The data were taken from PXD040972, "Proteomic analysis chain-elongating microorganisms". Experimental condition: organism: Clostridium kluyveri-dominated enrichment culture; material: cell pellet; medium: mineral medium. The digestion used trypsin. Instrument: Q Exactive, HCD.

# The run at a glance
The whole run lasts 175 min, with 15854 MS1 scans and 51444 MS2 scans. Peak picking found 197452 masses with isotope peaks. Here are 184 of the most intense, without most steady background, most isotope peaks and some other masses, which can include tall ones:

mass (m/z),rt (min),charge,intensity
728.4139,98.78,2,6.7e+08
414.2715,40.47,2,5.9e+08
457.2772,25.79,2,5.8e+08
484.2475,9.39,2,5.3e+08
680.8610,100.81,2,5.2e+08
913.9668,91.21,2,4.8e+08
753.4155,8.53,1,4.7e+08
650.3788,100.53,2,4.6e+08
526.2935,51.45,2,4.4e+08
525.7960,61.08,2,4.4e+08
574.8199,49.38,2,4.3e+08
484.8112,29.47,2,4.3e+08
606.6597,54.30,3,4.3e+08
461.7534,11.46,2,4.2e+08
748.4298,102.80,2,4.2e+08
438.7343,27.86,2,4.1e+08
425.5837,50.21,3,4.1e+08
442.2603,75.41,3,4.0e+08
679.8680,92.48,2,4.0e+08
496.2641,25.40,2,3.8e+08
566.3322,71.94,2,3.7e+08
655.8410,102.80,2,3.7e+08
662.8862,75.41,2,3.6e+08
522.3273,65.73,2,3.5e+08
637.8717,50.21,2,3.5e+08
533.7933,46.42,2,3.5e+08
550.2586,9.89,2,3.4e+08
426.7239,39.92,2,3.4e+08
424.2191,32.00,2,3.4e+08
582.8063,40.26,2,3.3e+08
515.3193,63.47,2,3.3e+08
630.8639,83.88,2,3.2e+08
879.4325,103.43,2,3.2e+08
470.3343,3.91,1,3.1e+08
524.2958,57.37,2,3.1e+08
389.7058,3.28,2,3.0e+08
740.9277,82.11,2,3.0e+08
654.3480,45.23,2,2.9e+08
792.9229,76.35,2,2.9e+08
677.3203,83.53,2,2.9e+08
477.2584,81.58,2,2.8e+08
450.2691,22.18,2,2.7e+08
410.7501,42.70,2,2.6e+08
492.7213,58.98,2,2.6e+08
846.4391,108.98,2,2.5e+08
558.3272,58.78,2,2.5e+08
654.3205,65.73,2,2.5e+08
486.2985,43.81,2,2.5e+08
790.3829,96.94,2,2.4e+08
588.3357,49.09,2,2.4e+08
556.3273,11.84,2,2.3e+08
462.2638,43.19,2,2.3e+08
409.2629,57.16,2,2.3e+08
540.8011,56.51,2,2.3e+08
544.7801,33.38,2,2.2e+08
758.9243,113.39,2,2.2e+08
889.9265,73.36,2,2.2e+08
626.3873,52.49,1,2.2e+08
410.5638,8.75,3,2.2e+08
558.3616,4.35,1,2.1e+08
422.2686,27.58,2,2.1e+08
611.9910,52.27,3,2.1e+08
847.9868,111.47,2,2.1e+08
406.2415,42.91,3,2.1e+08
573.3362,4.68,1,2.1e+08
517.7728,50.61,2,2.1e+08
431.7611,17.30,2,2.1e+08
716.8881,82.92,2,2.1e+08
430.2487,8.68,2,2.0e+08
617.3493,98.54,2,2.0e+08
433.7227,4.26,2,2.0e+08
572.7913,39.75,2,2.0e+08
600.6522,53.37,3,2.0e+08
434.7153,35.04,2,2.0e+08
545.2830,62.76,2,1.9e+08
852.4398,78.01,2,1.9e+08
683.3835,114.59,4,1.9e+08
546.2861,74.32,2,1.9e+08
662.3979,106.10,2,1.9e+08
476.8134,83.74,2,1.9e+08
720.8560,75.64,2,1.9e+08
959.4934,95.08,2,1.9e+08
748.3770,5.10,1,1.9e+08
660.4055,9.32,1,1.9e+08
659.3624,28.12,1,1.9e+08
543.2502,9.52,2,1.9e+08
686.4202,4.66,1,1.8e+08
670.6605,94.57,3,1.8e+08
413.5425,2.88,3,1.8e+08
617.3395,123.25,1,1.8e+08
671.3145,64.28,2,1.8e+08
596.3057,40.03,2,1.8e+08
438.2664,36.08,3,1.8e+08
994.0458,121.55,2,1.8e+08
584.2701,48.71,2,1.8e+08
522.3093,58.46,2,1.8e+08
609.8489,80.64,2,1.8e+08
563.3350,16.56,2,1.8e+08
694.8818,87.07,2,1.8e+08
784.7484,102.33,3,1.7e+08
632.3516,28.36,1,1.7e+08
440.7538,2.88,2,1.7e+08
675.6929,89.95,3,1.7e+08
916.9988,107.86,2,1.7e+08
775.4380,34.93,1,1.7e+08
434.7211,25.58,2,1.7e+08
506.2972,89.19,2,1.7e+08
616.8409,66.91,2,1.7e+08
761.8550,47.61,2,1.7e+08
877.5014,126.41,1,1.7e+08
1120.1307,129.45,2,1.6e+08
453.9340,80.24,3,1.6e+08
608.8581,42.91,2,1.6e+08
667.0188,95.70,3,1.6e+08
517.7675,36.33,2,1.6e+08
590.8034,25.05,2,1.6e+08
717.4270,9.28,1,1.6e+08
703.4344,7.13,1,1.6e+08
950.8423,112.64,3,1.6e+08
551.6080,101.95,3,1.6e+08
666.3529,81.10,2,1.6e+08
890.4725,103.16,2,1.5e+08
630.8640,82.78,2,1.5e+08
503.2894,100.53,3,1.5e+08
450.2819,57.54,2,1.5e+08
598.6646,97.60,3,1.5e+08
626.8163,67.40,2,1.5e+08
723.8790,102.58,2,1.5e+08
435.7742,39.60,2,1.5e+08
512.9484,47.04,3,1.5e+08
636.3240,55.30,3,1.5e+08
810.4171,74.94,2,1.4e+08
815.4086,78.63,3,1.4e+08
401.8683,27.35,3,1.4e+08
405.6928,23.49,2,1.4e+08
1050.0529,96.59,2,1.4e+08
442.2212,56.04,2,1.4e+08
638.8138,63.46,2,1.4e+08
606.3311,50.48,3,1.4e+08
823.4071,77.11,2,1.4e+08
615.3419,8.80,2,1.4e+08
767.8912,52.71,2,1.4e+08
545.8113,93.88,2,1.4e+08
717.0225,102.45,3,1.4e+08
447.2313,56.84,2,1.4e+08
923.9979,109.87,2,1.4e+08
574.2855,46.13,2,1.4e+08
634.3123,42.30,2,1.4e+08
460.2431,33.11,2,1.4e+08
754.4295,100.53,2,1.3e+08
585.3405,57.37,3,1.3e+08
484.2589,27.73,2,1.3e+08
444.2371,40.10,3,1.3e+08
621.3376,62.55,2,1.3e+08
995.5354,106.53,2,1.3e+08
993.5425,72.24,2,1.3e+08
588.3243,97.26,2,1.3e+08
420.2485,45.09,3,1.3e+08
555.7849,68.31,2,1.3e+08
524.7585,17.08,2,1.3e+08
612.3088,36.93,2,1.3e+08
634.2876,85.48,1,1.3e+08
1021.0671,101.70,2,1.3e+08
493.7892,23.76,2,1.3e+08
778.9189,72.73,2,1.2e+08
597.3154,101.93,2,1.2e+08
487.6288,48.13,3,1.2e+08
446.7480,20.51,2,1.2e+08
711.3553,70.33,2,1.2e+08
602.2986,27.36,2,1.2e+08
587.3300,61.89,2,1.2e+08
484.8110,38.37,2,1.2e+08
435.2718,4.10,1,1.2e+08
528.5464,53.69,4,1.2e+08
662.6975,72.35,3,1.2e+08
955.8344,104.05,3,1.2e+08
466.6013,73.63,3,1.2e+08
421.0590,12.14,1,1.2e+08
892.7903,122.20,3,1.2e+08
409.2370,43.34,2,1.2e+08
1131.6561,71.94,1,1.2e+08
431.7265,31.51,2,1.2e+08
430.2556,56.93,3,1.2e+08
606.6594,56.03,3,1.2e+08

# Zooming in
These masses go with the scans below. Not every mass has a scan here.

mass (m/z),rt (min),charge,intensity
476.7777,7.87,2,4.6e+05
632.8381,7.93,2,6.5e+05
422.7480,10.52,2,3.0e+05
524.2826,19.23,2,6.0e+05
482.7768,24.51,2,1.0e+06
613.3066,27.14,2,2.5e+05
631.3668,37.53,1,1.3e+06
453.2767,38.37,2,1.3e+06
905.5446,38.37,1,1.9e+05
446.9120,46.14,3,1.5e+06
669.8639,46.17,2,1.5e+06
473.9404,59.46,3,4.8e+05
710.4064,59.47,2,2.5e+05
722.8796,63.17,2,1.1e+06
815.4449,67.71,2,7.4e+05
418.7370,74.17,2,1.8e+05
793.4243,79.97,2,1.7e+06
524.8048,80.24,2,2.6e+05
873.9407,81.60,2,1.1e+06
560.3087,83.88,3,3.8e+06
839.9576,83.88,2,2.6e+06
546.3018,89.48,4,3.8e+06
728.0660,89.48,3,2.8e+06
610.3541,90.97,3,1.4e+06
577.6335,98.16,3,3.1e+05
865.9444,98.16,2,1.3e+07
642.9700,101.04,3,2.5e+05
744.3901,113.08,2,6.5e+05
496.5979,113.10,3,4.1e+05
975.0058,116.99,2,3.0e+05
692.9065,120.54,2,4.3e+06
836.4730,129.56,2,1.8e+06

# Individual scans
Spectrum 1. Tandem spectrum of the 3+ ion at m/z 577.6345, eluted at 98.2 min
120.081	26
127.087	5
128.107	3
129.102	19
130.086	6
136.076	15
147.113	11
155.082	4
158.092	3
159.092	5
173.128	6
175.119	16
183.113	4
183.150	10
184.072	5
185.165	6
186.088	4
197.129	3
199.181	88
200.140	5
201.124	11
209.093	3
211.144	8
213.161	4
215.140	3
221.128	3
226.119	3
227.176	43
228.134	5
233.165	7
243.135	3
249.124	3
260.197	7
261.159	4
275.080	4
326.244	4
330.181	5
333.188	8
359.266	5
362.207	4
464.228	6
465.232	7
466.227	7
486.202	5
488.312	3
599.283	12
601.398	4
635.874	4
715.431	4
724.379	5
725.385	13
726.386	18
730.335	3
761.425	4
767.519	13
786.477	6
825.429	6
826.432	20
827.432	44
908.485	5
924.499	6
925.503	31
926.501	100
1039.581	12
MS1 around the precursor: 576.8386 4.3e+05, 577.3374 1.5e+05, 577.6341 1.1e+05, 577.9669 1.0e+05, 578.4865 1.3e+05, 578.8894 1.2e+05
Leading candidate: LPLC[Carbamidomethyl]DMSQANLEVLK, 90%
Fragment matches: 129.102 [y1-H2O] | 599.283 [b5] | 147.113 [y1] | 183.150 [a2] | 211.144 [b2] | 260.197 [y2] | 130.086 [y1-NH3] | 786.477 [y7] | 359.266 [y3] | 601.398 [y5] | 715.431 [y6] | 488.312 [y4] | 730.335 [b6]

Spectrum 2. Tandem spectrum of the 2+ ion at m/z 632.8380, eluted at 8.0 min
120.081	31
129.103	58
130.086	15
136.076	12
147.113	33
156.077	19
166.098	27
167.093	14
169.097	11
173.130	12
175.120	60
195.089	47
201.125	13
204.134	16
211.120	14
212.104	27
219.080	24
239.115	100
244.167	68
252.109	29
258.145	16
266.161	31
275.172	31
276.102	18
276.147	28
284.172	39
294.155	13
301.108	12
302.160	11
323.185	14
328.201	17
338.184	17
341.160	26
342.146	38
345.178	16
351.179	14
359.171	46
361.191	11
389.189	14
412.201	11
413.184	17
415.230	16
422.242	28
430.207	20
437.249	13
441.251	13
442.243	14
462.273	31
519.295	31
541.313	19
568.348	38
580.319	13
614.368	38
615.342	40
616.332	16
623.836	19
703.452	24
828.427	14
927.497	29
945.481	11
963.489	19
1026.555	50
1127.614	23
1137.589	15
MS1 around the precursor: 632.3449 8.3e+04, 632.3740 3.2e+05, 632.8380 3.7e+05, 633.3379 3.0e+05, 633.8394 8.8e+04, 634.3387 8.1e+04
Leading candidate: HTVVTGEVSAHK, 99%
Fragment matches: 239.115 [b2] | 129.103 [y1-H2O] | 1026.555 [y10] | 284.172 [y2] | 147.113 [y1] | 266.161 [y2-H2O] | 927.497 [y9] | 1127.614 [y11] | 623.836 [p-H2O++] | 963.489 [b10-H2O] | 541.313 [y5] | 338.184 [b3] | 258.145 [internal VTG] | 130.086 [y1-NH3] | 211.120 [a2] | 828.427 [y8] | 442.243 [y4] | 437.249 [b4]

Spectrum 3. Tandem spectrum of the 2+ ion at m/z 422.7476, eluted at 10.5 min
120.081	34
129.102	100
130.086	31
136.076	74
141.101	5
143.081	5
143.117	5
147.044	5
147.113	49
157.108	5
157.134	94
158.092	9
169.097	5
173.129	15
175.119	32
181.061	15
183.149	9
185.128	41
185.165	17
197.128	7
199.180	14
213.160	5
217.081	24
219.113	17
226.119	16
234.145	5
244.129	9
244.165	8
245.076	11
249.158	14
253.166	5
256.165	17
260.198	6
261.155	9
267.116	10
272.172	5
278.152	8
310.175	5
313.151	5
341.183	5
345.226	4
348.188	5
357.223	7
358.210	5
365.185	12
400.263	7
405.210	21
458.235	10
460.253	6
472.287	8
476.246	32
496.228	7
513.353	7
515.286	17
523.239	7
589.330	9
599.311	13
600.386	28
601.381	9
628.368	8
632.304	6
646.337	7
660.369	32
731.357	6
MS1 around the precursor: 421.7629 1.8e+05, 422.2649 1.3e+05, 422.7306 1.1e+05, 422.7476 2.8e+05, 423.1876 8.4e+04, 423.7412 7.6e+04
Leading candidate: AIAIAGSNK, 99%
Fragment matches: 129.102 [y1-H2O] | 157.134 [a2] | 147.113 [y1] | 185.128 [b2] | 476.246 [y5] | 660.369 [y7] | 130.086 [y1-NH3] | 405.210 [y4] | 256.165 [b3] | 458.235 [y5-H2O] | 261.155 [y2] | 589.330 [y6] | 244.129 [y2-NH3] | 348.188 [y3]

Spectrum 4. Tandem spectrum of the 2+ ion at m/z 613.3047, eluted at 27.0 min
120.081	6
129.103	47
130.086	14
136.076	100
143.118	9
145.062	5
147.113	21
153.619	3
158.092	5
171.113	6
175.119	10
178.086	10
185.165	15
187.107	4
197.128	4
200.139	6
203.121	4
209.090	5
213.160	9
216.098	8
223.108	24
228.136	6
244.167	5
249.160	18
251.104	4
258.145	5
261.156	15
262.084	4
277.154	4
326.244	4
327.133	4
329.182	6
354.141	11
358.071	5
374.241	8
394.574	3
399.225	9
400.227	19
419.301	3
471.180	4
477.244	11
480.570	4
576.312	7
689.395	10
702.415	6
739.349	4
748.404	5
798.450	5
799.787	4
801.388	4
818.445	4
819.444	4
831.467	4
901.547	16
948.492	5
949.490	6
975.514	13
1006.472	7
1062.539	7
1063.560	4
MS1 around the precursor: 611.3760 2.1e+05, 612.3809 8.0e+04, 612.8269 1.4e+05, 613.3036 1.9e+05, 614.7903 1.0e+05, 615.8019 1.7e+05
Leading candidate: YSGSESQIINK, 90%
Fragment matches: 136.076 [imm(Y)] | 129.103 [y1-H2O] | 223.108 [a2] | 147.113 [y1] | 261.156 [y2] | 130.086 [y1-NH3] | 975.514 [y9] | 374.241 [y3] | 1062.539 [y10] | 702.415 [y6] | 329.182 [internal SQI] | 831.467 [y7] | 251.104 [b2]

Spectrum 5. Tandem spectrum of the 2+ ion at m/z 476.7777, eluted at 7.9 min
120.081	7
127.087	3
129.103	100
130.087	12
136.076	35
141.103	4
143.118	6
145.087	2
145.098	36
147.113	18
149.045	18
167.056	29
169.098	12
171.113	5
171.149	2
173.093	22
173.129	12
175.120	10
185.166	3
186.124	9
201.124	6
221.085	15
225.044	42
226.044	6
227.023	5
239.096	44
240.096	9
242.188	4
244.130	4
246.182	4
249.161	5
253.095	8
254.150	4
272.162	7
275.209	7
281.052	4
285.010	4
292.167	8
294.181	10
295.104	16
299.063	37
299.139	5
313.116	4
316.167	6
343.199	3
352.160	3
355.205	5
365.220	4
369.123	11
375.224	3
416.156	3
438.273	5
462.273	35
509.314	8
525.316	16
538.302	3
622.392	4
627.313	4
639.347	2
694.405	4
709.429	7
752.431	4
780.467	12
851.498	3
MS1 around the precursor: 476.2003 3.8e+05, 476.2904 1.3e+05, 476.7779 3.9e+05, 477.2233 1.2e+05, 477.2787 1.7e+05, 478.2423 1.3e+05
Leading candidate: TAASIAYKK, 99%
Fragment matches: 129.103 [y1-H2O] | 145.098 [a2] | 136.076 [imm(Y)] | 173.093 [b2] | 147.113 [y1] | 780.467 [y7] | 130.087 [y1-NH3] | 509.314 [y4] | 709.429 [y6] | 275.209 [y2] | 272.162 [internal ASI] | 438.273 [y3] | 244.130 [b3] | 254.150 [internal ASI-H2O] | 622.392 [y5] | 851.498 [y8] | 343.199 [internal AASI]

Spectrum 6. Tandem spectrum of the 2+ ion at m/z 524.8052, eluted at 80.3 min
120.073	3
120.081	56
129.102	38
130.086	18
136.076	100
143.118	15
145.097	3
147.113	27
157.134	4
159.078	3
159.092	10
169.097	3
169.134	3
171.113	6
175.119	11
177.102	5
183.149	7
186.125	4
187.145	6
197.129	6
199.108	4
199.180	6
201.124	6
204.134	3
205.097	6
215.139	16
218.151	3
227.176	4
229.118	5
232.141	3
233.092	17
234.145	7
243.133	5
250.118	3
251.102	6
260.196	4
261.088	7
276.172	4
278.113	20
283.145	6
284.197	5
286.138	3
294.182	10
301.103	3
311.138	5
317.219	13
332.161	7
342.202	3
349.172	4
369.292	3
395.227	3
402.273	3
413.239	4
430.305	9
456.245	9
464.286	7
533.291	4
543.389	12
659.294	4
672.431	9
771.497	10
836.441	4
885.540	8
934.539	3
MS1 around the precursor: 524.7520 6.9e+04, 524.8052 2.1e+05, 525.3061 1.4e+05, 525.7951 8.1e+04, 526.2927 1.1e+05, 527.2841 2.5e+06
Leading candidate: YNVELLGIK, 99%
Fragment matches: 136.076 [imm(Y)] | 129.102 [y1-H2O] | 147.113 [y1] | 278.113 [b2] | 130.086 [y1-NH3] | 317.219 [y3] | 543.389 [y5] | 771.497 [y7] | 430.305 [y4] | 672.431 [y6] | 456.245 [internal NVEL] | 885.540 [y8] | 261.088 [b2-NH3] | 284.197 [internal LLG] | 413.239 [internal ELLG] | 260.196 [y2] | 250.118 [a2] | 342.202 [internal VEL]

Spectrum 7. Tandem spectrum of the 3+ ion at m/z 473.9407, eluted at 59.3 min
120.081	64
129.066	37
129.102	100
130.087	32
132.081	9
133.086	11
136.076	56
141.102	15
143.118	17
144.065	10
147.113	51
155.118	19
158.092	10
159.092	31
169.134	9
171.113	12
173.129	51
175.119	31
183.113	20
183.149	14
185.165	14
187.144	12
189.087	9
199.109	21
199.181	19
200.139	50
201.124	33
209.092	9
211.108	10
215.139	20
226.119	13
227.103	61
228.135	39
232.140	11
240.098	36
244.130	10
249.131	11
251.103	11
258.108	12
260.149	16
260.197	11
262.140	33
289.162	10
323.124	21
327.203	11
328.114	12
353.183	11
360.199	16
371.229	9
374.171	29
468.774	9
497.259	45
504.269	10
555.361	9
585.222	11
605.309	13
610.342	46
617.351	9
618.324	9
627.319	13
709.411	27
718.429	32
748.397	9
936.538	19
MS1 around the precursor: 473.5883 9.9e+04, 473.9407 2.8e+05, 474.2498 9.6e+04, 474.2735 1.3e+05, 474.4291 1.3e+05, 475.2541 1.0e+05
Leading candidate: EQLIGGIVIHQGR, 99%
Fragment matches: 610.342 [y5] | 497.259 [y4] | 240.098 [b2-H2O] | 175.119 [y1] | 709.411 [y6] | 936.538 [y9] | 360.199 [y3] | 258.108 [b2] | 353.183 [b3-H2O] | 249.131 [y4++] | 232.140 [y2] | 158.092 [y1-NH3] | 468.774 [y9++]

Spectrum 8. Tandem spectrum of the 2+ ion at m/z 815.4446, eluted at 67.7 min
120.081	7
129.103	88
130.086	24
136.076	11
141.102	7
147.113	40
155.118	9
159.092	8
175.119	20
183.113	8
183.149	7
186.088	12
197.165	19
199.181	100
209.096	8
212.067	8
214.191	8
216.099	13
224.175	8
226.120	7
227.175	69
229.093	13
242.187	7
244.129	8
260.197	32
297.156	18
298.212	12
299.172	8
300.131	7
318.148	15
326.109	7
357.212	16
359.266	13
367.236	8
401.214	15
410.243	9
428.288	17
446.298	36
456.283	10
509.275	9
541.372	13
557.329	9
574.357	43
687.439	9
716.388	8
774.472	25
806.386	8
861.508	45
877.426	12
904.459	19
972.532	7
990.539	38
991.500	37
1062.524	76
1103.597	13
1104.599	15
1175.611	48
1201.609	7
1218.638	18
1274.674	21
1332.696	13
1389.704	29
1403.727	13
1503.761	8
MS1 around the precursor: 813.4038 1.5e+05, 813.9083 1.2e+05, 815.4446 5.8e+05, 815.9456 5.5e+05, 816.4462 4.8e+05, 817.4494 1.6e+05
Leading candidate: LLANNNESSIQSVIK, 99%
Fragment matches: 199.181 [a2] | 129.103 [y1-H2O] | 227.175 [b2] | 861.508 [y8] | 574.357 [y5] | 147.113 [y1] | 990.539 [y9] | 446.298 [y4] | 260.197 [y2] | 774.472 [y7] | 130.086 [y1-NH3] | 1218.638 [y11] | 428.288 [y4-H2O] | 1104.599 [y10] | 229.093 [internal NN] | 216.099 [internal QS] | 1403.727 [y13] | 1332.696 [y12] | 359.266 [y3] | 298.212 [b3] | 186.088 [internal AN] | 509.275 [b5-NH3] | 557.329 [y5-NH3] | 687.439 [y6] | 299.172 [internal LAN] | 300.131 [internal ANN] | 242.187 [y2-H2O] | 1201.609 [y11-NH3] | 972.532 [y9-H2O]

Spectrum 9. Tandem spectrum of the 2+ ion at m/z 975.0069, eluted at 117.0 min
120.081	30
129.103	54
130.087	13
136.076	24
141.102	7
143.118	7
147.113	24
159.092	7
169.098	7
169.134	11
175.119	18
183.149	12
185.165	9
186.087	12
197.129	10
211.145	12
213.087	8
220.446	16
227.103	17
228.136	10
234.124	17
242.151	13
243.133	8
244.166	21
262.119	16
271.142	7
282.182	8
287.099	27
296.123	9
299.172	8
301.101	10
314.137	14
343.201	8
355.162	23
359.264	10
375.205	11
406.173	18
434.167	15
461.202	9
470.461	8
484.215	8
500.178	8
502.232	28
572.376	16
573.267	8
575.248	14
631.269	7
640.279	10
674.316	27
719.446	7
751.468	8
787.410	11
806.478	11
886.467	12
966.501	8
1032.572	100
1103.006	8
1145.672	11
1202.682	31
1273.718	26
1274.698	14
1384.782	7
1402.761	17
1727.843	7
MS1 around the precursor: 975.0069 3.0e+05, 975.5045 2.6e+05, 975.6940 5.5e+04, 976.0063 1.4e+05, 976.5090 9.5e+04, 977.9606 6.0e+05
Leading candidate: GDNFLEAGLPESFNVLVK, 99%
Fragment matches: 1032.572 [y9] | 129.103 [y1-H2O] | 1202.682 [y11] | 120.081 [imm(F)] | 287.099 [b3] | 674.316 [internal PESFNV] | 1273.718 [y12] | 147.113 [y1] | 406.173 [a4] | 1402.761 [y13] | 572.376 [y5] | 434.167 [b4] | 314.137 [internal PES] | 575.248 [internal PESFN] | 242.151 [internal AGL] | 130.087 [y1-NH3] | 375.205 [internal NFL] | 806.478 [y7] | 359.264 [y3] | 296.123 [internal PES-H2O] | 461.202 [internal PESF] | 966.501 [p-NH3++] | 719.446 [y6]

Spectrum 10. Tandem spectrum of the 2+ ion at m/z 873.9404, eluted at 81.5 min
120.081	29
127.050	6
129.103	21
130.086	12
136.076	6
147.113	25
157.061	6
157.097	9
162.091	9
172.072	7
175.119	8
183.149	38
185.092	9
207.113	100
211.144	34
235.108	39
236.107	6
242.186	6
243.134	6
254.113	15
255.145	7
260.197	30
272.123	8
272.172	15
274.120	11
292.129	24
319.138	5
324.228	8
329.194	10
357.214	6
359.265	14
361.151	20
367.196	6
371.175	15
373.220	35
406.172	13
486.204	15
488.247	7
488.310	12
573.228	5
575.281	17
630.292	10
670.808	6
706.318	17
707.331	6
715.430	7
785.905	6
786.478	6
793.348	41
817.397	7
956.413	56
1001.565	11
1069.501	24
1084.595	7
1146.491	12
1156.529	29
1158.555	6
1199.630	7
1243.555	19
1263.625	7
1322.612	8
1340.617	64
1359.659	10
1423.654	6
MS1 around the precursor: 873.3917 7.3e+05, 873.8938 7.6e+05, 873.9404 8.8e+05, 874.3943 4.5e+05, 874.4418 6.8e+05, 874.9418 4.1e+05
Compared with scan 1, this peptide measures about 15.98 Da heavier. Recurring here: scan 1's b2, y1, y2, y3, y4, y6 and y7.
Leading candidate: LPLC[Carbamidomethyl]DM[Oxidation]SQANLEVLK, 99%
Fragment matches: 183.149 [a2] | 211.144 [b2] | 260.197 [y2] | 147.113 [y1] | 129.103 [y1-H2O] | 371.175 [internal PLC[Carbamidomethyl]] | 486.204 [internal PLC[Carbamidomethyl]D] | 359.265 [y3] | 1146.491 [b10] | 130.086 [y1-NH3] | 488.310 [y4] | 1001.565 [y9] | 1359.659 [y12-CH4SO] | 324.228 [b3] | 715.430 [y6] | 1263.625 [y11] | 1084.595 [y10-CH4SO] | 817.397 [y14++] | 1199.630 [y11-CH4SO] | 786.478 [y7] | 1423.654 [y12] | 242.186 [y2-H2O]
Probable second peptide in the scan: SFGNPSSLYSMSDTPR, charge 2, m/z 873.39; its peaks: 175.119 [y1] | 235.108 [b2] | 272.172 [y2] | 292.129 [b3] | 373.220 [y3] | 406.172 [b4] | 488.247 [y4] | 575.281 [y5] | 706.318 [y6] | 793.348 [y7] | 956.413 [y8] | 1069.501 [y9] | 1156.529 [y10] | 1243.555 [y11] | 1340.617 [y12]

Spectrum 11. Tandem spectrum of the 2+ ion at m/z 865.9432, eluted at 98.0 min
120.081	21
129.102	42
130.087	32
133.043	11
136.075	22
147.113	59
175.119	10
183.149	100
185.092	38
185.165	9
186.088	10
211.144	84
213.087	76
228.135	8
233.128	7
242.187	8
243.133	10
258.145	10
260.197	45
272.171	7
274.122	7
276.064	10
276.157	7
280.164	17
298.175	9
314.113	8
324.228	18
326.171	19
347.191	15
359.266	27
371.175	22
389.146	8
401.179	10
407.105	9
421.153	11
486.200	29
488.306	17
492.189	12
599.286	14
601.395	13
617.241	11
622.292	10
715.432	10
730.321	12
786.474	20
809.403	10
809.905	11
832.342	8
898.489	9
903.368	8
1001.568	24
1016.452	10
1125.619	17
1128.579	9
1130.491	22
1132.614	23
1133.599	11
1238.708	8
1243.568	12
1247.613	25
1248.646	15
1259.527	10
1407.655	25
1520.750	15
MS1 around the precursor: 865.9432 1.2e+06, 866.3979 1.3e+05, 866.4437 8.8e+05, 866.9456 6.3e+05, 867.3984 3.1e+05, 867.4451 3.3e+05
Same neutral mass as scan 1, at another charge and at about the same time. The peaks in common include that scan's b6, y1, y2, y3, y4, y5, y6 and y7.
Leading candidate: LPLC[Carbamidomethyl]DMSQANLEVLK, 99%
Fragment matches: 183.149 [a2] | 211.144 [b2] | 147.113 [y1] | 260.197 [y2] | 129.102 [y1-H2O] | 130.087 [y1-NH3] | 486.200 [internal PLC[Carbamidomethyl]D] | 359.266 [y3] | 1247.613 [y11] | 1407.655 [y12] | 1001.568 [y9] | 1132.614 [y10] | 371.175 [internal PLC[Carbamidomethyl]] | 1130.491 [b10] | 786.474 [y7] | 324.228 [b3] | 488.306 [y4] | 1520.750 [y13] | 599.286 [b5] | 601.395 [y5] | 1243.568 [b11] | 730.321 [b6] | 809.905 [y14++ 13C] | 133.043 [imm(C(cam))] | 617.241 [internal PLC[Carbamidomethyl]DM] | 809.403 [y14++] | 186.088 [internal AN] | 243.133 [internal LE] | 715.432 [y6] | 401.179 [internal SQAN] | 276.064 [internal C[Carbamidomethyl]D] | 1016.452 [b9] | 407.105 [internal C[Carbamidomethyl]DM] | 228.135 [internal NL] | 242.187 [y2-H2O] | 389.146 [internal LC[Carbamidomethyl]D] | 274.122 [internal LC[Carbamidomethyl]]

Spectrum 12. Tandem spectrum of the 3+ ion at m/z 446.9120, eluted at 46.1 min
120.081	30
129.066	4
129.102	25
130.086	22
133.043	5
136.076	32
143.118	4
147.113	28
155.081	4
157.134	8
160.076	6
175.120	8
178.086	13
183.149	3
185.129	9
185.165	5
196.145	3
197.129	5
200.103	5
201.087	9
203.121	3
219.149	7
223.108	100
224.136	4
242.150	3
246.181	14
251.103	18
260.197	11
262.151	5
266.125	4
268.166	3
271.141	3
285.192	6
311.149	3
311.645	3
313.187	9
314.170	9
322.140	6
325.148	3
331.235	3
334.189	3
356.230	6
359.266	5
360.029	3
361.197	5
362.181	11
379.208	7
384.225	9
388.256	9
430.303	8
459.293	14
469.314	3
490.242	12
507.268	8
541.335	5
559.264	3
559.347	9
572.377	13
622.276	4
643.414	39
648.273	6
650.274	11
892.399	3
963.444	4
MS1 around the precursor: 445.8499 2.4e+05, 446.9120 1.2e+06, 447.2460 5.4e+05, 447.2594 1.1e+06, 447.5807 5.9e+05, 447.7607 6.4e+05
Leading candidate: QIHQC[Carbamidomethyl]IEALVK, 99%
Fragment matches: 147.113 [y1] | 129.102 [y1-H2O] | 130.086 [y1-NH3] | 246.181 [y2] | 490.242 [b4-NH3] | 650.274 [b5-NH3] | 362.181 [b3-NH3] | 559.347 [y5] | 314.170 [internal IEA] | 430.303 [y4] | 507.268 [b4] | 379.208 [b3] | 541.335 [y5-H2O] | 361.197 [b3-H2O] | 133.043 [imm(C(cam))] | 359.266 [y3] | 963.444 [b8-NH3] | 325.148 [b5-H2O++] | 242.150 [b2] | 892.399 [b7-NH3]

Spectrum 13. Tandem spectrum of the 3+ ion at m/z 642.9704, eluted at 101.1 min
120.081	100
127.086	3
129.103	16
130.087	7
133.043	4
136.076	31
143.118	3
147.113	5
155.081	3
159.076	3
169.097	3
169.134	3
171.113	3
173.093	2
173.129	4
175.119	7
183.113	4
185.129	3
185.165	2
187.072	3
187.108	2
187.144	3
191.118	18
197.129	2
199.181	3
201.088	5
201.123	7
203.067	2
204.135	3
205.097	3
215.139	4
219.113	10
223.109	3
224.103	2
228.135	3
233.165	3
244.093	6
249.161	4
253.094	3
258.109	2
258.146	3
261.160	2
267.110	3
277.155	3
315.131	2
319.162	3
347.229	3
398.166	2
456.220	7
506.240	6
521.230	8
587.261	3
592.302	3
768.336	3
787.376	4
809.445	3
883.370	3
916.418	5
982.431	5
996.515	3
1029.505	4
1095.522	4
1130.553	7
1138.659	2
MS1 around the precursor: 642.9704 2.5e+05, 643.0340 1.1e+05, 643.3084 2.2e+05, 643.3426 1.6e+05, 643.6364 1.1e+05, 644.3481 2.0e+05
Leading candidate: FAGGEATYTIESLMHDGK, 99%
Fragment matches: 120.081 [imm(F)] | 136.076 [imm(Y)] | 191.118 [a2] | 129.103 [y1-H2O] | 219.113 [b2] | 130.087 [y1-NH3] | 456.220 [y4] | 201.123 [internal SL] | 1130.553 [y10] | 244.093 [internal GGE] | 147.113 [y1] | 201.088 [internal EA] | 916.418 [y8] | 183.113 [internal SL-H2O] | 173.129 [internal SL-CO] | 1029.505 [y9] | 215.139 [internal TI] | 787.376 [y7] | 204.135 [y2] | 187.072 [internal GE] | 187.144 [internal TI-CO] | 155.081 [internal AT-H2O] | 587.261 [y5] | 253.094 [internal HD] | 319.162 [y3] | 159.076 [internal GE-CO] | 315.131 [internal AGGE] | 258.109 [internal GEA] | 187.108 [y2-NH3] | 197.129 [internal TI-H2O] | 173.093 [internal AT]

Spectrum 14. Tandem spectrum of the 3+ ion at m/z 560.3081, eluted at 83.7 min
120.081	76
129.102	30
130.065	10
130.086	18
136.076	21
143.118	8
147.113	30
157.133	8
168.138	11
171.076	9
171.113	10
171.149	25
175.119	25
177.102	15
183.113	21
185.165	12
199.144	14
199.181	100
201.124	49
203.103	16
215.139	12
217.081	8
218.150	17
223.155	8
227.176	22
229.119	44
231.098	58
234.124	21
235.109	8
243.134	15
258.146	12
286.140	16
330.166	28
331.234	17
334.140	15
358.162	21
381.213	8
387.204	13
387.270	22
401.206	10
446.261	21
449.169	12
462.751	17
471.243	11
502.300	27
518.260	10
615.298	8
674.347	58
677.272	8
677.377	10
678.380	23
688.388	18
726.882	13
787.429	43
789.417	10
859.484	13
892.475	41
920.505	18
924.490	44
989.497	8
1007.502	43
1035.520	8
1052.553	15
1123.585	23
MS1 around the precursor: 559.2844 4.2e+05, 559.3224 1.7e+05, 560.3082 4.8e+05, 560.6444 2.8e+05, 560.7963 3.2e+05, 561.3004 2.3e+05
Leading candidate: IITEVAQHLGDDIVR, 99%
Fragment matches: 199.181 [a2] | 674.347 [y6] | 924.490 [y8] | 787.429 [y7] | 892.475 [b8] | 330.166 [internal TEV] | 502.300 [y4] | 175.119 [y1] | 1123.585 [y10] | 387.270 [y3] | 227.176 [b2] | 462.751 [y8++] | 286.140 [internal LGD] | 1052.553 [y9] | 726.882 [y13++] | 401.206 [internal TEVA] | 518.260 [y9-NH3++] | 1035.520 [y9-NH3]

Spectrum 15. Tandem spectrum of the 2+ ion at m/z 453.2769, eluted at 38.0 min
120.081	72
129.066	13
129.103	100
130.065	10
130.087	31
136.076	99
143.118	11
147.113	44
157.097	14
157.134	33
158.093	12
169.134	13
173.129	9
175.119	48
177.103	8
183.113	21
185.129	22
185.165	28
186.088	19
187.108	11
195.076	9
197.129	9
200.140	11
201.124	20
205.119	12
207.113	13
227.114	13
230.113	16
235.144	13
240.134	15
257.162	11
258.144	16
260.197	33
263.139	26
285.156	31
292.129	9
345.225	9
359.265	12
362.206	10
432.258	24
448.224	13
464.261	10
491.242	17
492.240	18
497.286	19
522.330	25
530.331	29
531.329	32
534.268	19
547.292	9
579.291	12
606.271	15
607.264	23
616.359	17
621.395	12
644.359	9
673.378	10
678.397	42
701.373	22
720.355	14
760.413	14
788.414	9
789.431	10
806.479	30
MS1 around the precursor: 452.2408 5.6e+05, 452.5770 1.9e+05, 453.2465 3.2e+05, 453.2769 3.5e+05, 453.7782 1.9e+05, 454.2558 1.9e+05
Leading candidate: VGQVYVLK, 99%
Fragment matches: 129.103 [a2] | 136.076 [imm(Y)] | 147.113 [y1] | 260.197 [y2] | 130.087 [y1-NH3] | 285.156 [b3] | 806.479 [y7] | 522.330 [y4] | 157.097 [b2] | 621.395 [y5] | 359.265 [y3] | 257.162 [a3] | 362.206 [internal VYV] | 547.292 [b5]

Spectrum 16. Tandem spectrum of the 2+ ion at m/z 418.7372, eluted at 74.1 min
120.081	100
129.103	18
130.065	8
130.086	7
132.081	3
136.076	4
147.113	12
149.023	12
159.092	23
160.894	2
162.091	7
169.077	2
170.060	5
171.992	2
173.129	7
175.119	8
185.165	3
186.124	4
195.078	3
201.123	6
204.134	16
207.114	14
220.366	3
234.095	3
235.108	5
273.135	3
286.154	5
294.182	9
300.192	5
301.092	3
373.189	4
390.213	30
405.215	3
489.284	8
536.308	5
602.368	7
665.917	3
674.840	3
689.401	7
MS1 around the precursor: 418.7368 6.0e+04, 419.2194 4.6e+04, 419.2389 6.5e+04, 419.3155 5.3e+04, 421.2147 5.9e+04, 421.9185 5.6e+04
Leading candidate: FSIVWGK, 99%
Fragment matches: 120.081 [imm(F)] | 390.213 [y3] | 159.092 [imm(W)] | 129.103 [y1-H2O] | 204.134 [y2] | 207.114 [a2] | 147.113 [y1] | 489.284 [y4] | 602.368 [y5] | 130.086 [y1-NH3] | 689.401 [y6] | 173.129 [internal SI-CO] | 201.123 [internal SI] | 235.108 [b2] | 300.192 [internal SIV] | 286.154 [internal VW] | 373.189 [y3-NH3] | 186.124 [y2-H2O]

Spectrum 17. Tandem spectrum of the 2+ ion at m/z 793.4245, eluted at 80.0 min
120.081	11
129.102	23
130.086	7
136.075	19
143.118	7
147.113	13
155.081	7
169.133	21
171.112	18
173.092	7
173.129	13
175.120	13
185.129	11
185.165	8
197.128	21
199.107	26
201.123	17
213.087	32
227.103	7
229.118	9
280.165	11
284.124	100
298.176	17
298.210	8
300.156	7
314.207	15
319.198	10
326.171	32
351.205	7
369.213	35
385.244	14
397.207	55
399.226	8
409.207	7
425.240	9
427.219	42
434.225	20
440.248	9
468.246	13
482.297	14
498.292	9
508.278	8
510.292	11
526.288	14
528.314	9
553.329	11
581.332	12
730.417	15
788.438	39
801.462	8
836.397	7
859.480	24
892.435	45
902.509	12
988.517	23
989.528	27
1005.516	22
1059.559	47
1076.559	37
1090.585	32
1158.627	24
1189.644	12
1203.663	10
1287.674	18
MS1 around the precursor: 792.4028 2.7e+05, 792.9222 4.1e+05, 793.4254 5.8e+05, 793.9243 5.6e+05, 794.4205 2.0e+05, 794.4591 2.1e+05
Leading candidate: PDALIALGGGSSIDATK, 99%
Fragment matches: 284.124 [b3] | 397.207 [b4] | 892.435 [y10] | 1076.559 [y12] | 369.213 [a4] | 213.087 [b2] | 129.102 [y1-H2O] | 1005.516 [y11] | 434.225 [y4] | 482.297 [a5] | 147.113 [y1] | 581.332 [b6] | 1189.644 [y13] | 510.292 [b5] | 319.198 [y3] | 298.210 [internal ALI] | 409.207 [y9-H2O++] | 300.156 [internal DAL] | 130.086 [y1-NH3]

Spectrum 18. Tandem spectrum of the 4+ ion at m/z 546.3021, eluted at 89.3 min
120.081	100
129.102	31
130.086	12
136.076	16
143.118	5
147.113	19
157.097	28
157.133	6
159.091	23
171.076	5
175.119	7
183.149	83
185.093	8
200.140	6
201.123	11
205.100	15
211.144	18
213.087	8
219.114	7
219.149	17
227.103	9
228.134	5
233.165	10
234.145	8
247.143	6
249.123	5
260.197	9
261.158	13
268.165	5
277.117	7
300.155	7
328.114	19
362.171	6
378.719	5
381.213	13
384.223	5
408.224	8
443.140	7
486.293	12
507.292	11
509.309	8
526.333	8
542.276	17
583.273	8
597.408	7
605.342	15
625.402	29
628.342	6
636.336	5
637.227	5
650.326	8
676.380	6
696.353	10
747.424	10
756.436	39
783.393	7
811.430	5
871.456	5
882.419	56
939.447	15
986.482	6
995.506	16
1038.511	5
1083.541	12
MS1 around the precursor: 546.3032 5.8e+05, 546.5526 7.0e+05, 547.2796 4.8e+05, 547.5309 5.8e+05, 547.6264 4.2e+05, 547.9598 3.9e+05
Leading candidate: KLGINVIFVDPDDPENIRK, 90%
Fragment matches: 120.081 [imm(F)] | 756.436 [y6] | 129.102 [y1-H2O] | 625.402 [b6] | 328.114 [internal DPD] | 147.113 [y1] | 542.276 [y9++] | 1083.541 [y9] | 130.086 [y1-NH3] | 526.333 [b5] | 509.309 [b5-NH3] | 597.408 [a6] | 443.140 [internal DPDD] | 986.482 [y8] | 200.140 [y3-NH3++] | 362.171 [internal FVD] | 871.456 [y7] | 384.223 [internal GINV] | 378.719 [y6++]

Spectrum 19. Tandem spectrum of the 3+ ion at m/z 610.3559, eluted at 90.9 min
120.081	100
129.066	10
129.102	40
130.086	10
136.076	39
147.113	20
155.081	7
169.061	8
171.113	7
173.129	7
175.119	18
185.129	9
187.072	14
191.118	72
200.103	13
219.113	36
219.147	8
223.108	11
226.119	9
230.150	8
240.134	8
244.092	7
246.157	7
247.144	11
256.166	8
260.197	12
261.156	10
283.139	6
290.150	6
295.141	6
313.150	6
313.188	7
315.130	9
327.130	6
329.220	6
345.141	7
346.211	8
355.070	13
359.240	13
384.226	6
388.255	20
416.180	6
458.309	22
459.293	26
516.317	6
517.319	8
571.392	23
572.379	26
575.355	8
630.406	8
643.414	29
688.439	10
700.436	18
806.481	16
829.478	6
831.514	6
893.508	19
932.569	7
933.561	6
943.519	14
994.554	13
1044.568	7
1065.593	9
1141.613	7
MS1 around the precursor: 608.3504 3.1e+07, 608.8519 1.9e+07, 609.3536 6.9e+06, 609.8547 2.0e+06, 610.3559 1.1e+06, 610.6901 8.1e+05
Leading candidate: TKVFVIPTNEELVIAR, 99%
Fragment matches: 120.081 [imm(F)] | 571.392 [y5] | 458.309 [y4] | 700.436 [y6] | 175.119 [y1] | 943.519 [y8] | 359.240 [y3] | 688.439 [b6] | 346.211 [internal VFV] | 575.355 [b5] | 230.150 [b2] | 1044.568 [y9] | 246.157 [y2] | 345.141 [internal TNE] | 1141.613 [y10] | 329.220 [b3] | 295.141 [internal PTN-H2O] | 313.150 [internal PTN] | 829.478 [y7] | 327.130 [internal TNE-H2O]
Probable second peptide in the scan: AFAGADTQATSYALAGALK, charge 3, m/z 609.65; its peaks: 147.113 [y1] | 219.113 [b2] | 260.197 [y2] | 290.150 [b3] | 388.255 [y4] | 459.293 [y5] | 572.379 [y6] | 643.414 [y7] | 806.481 [y8] | 893.508 [y9] | 994.554 [y10] | 1065.593 [y11]

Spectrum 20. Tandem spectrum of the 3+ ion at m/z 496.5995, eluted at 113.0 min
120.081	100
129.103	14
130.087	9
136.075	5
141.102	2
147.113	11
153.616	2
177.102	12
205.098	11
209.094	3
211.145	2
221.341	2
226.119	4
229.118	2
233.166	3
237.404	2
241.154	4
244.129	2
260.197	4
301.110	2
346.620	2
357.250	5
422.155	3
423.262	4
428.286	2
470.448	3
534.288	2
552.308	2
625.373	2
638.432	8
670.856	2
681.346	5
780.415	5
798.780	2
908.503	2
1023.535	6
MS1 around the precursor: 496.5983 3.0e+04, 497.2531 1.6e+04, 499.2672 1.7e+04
Leading candidate: FGFLN[Deamidated]KVEEYLK, 90%
Fragment matches: 120.081 [imm(F)] | 129.103 [y1-H2O] | 177.102 [a2] | 147.113 [y1] | 205.098 [b2] | 130.087 [y1-NH3] | 1023.535 [y8] | 681.346 [y5] | 136.075 [imm(Y)] | 780.415 [y6] | 423.262 [y3] | 260.197 [y2] | 422.155 [internal EEY] | 534.288 [y4-H2O] | 244.129 [internal N[Deamidated]K] | 670.856 [y11++] | 552.308 [y4] | 908.503 [y7] | 229.118 [internal LN[Deamidated]]

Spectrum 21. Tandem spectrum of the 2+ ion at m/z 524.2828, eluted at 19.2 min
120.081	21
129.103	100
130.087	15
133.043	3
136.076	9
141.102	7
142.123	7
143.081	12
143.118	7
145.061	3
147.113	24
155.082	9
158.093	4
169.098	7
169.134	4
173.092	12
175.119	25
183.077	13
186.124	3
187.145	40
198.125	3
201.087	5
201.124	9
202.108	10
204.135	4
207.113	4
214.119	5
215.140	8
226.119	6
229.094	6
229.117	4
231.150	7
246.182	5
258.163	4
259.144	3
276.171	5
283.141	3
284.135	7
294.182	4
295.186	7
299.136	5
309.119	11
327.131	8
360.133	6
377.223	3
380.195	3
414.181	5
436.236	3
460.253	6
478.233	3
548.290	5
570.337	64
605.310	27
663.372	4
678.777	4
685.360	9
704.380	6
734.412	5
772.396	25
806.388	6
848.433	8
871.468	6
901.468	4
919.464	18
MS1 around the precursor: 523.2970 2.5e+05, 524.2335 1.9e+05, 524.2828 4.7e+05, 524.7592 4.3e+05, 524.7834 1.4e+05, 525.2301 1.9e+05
Leading candidate: KFSN[Deamidated]GPQIR, 99%
Fragment matches: 570.337 [y5] | 772.396 [y7] | 175.119 [y1] | 120.081 [imm(F)] | 919.464 [y8] | 685.360 [y6] | 276.171 [b2] | 158.093 [y1-NH3] | 258.163 [b2-H2O] | 478.233 [b4] | 283.141 [internal GPQ] | 259.144 [b2-NH3]

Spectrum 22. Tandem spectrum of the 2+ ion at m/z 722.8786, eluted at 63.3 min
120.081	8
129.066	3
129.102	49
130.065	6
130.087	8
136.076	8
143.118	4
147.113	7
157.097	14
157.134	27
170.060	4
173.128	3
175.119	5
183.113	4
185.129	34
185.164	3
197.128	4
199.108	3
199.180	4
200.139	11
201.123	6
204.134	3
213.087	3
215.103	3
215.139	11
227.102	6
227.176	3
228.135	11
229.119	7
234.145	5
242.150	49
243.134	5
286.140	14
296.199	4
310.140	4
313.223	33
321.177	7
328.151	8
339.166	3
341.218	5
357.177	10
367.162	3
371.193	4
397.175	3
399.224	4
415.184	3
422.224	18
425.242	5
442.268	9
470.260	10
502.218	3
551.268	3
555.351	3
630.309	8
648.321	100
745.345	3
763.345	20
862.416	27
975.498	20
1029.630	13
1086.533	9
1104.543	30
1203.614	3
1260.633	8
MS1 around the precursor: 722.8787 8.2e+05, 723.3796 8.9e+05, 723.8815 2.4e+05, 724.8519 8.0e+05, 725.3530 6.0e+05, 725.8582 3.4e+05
Leading candidate: LAGVEIVDPETSSK, 99%
Fragment matches: 648.321 [y6] | 242.150 [b3] | 129.102 [y1-H2O] | 185.129 [b2] | 313.223 [a4] | 1104.543 [y10] | 157.134 [a2] | 862.416 [y8] | 975.498 [y9] | 763.345 [y7] | 422.224 [y4] | 286.140 [internal GVE] | 157.097 [internal GV] | 228.135 [internal AGV] | 215.139 [internal EI-CO] | 357.177 [internal AGVE] | 470.260 [b5] | 442.268 [a5] | 1086.533 [y10-H2O] | 630.309 [y6-H2O] | 130.087 [y1-NH3] | 1260.633 [y12] | 328.151 [internal PET] | 321.177 [y3] | 147.113 [y1] | 229.119 [internal VE] | 201.123 [internal VE-CO] | 227.102 [internal PE] | 425.242 [internal IVDP] | 234.145 [y2] | 341.218 [b4] | 243.134 [internal EI] | 399.224 [internal GVEI] | 310.140 [internal PET-H2O] | 502.218 [internal PETSS] | 199.108 [internal PE-CO] | 129.066 [internal AG] | 215.103 [internal VD] | 1203.614 [y11] | 415.184 [internal PETS] | 551.268 [y5] | 213.087 [internal DP]

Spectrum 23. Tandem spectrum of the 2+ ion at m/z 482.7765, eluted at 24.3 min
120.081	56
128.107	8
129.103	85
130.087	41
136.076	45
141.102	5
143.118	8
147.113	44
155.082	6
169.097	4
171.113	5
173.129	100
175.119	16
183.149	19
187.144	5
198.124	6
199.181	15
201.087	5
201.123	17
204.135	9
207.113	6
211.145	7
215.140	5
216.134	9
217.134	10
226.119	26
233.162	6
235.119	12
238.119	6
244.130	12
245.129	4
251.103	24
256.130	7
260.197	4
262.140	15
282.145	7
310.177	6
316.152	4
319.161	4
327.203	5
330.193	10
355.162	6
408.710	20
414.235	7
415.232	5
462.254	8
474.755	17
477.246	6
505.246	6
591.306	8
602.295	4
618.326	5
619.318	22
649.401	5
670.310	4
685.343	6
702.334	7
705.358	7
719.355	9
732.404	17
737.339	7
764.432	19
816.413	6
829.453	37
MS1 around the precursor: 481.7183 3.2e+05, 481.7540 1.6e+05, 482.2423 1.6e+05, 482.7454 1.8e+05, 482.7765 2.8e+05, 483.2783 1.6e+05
Leading candidate: LSDNKFIK, 30% / other, 70%
Fragment matches: 173.129 [a2] | 129.103 [y1-H2O] | 120.081 [imm(F)] | 147.113 [y1] | 130.087 [y1-NH3] | 764.432 [y6] | 201.123 [b2] | 705.358 [b6] | 649.401 [y5] | 260.197 [y2] | 316.152 [b3]

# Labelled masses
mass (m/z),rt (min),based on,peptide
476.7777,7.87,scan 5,TAASIAYKK
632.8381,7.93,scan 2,HTVVTGEVSAHK
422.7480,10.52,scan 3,AIAIAGSNK
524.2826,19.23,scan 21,KFSN[Deamidated]GPQIR
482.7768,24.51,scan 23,LSDNKFIK (only a guess)
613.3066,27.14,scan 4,YSGSESQIINK
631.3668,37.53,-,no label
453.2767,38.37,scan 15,VGQVYVLK
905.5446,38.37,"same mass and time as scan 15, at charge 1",VGQVYVLK
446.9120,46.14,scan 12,QIHQC[Carbamidomethyl]IEALVK
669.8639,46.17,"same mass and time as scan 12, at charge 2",QIHQC[Carbamidomethyl]IEALVK
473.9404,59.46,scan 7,EQLIGGIVIHQGR
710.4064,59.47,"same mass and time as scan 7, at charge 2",EQLIGGIVIHQGR
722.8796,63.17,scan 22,LAGVEIVDPETSSK
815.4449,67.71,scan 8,LLANNNESSIQSVIK
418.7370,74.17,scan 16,FSIVWGK
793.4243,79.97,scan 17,PDALIALGGGSSIDATK
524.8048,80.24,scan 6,YNVELLGIK
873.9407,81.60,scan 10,LPLC[Carbamidomethyl]DM[Oxidation]SQANLEVLK
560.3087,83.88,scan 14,IITEVAQHLGDDIVR
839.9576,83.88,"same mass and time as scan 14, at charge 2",IITEVAQHLGDDIVR
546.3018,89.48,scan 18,KLGINVIFVDPDDPENIRK
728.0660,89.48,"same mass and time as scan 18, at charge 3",KLGINVIFVDPDDPENIRK
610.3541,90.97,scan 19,TKVFVIPTNEELVIAR
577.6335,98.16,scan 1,LPLC[Carbamidomethyl]DMSQANLEVLK
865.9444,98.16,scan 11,LPLC[Carbamidomethyl]DMSQANLEVLK
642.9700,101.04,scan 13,FAGGEATYTIESLMHDGK
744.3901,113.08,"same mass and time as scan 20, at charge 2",FGFLN[Deamidated]KVEEYLK
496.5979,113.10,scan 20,FGFLN[Deamidated]KVEEYLK
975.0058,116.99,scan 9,GDNFLEAGLPESFNVLVK
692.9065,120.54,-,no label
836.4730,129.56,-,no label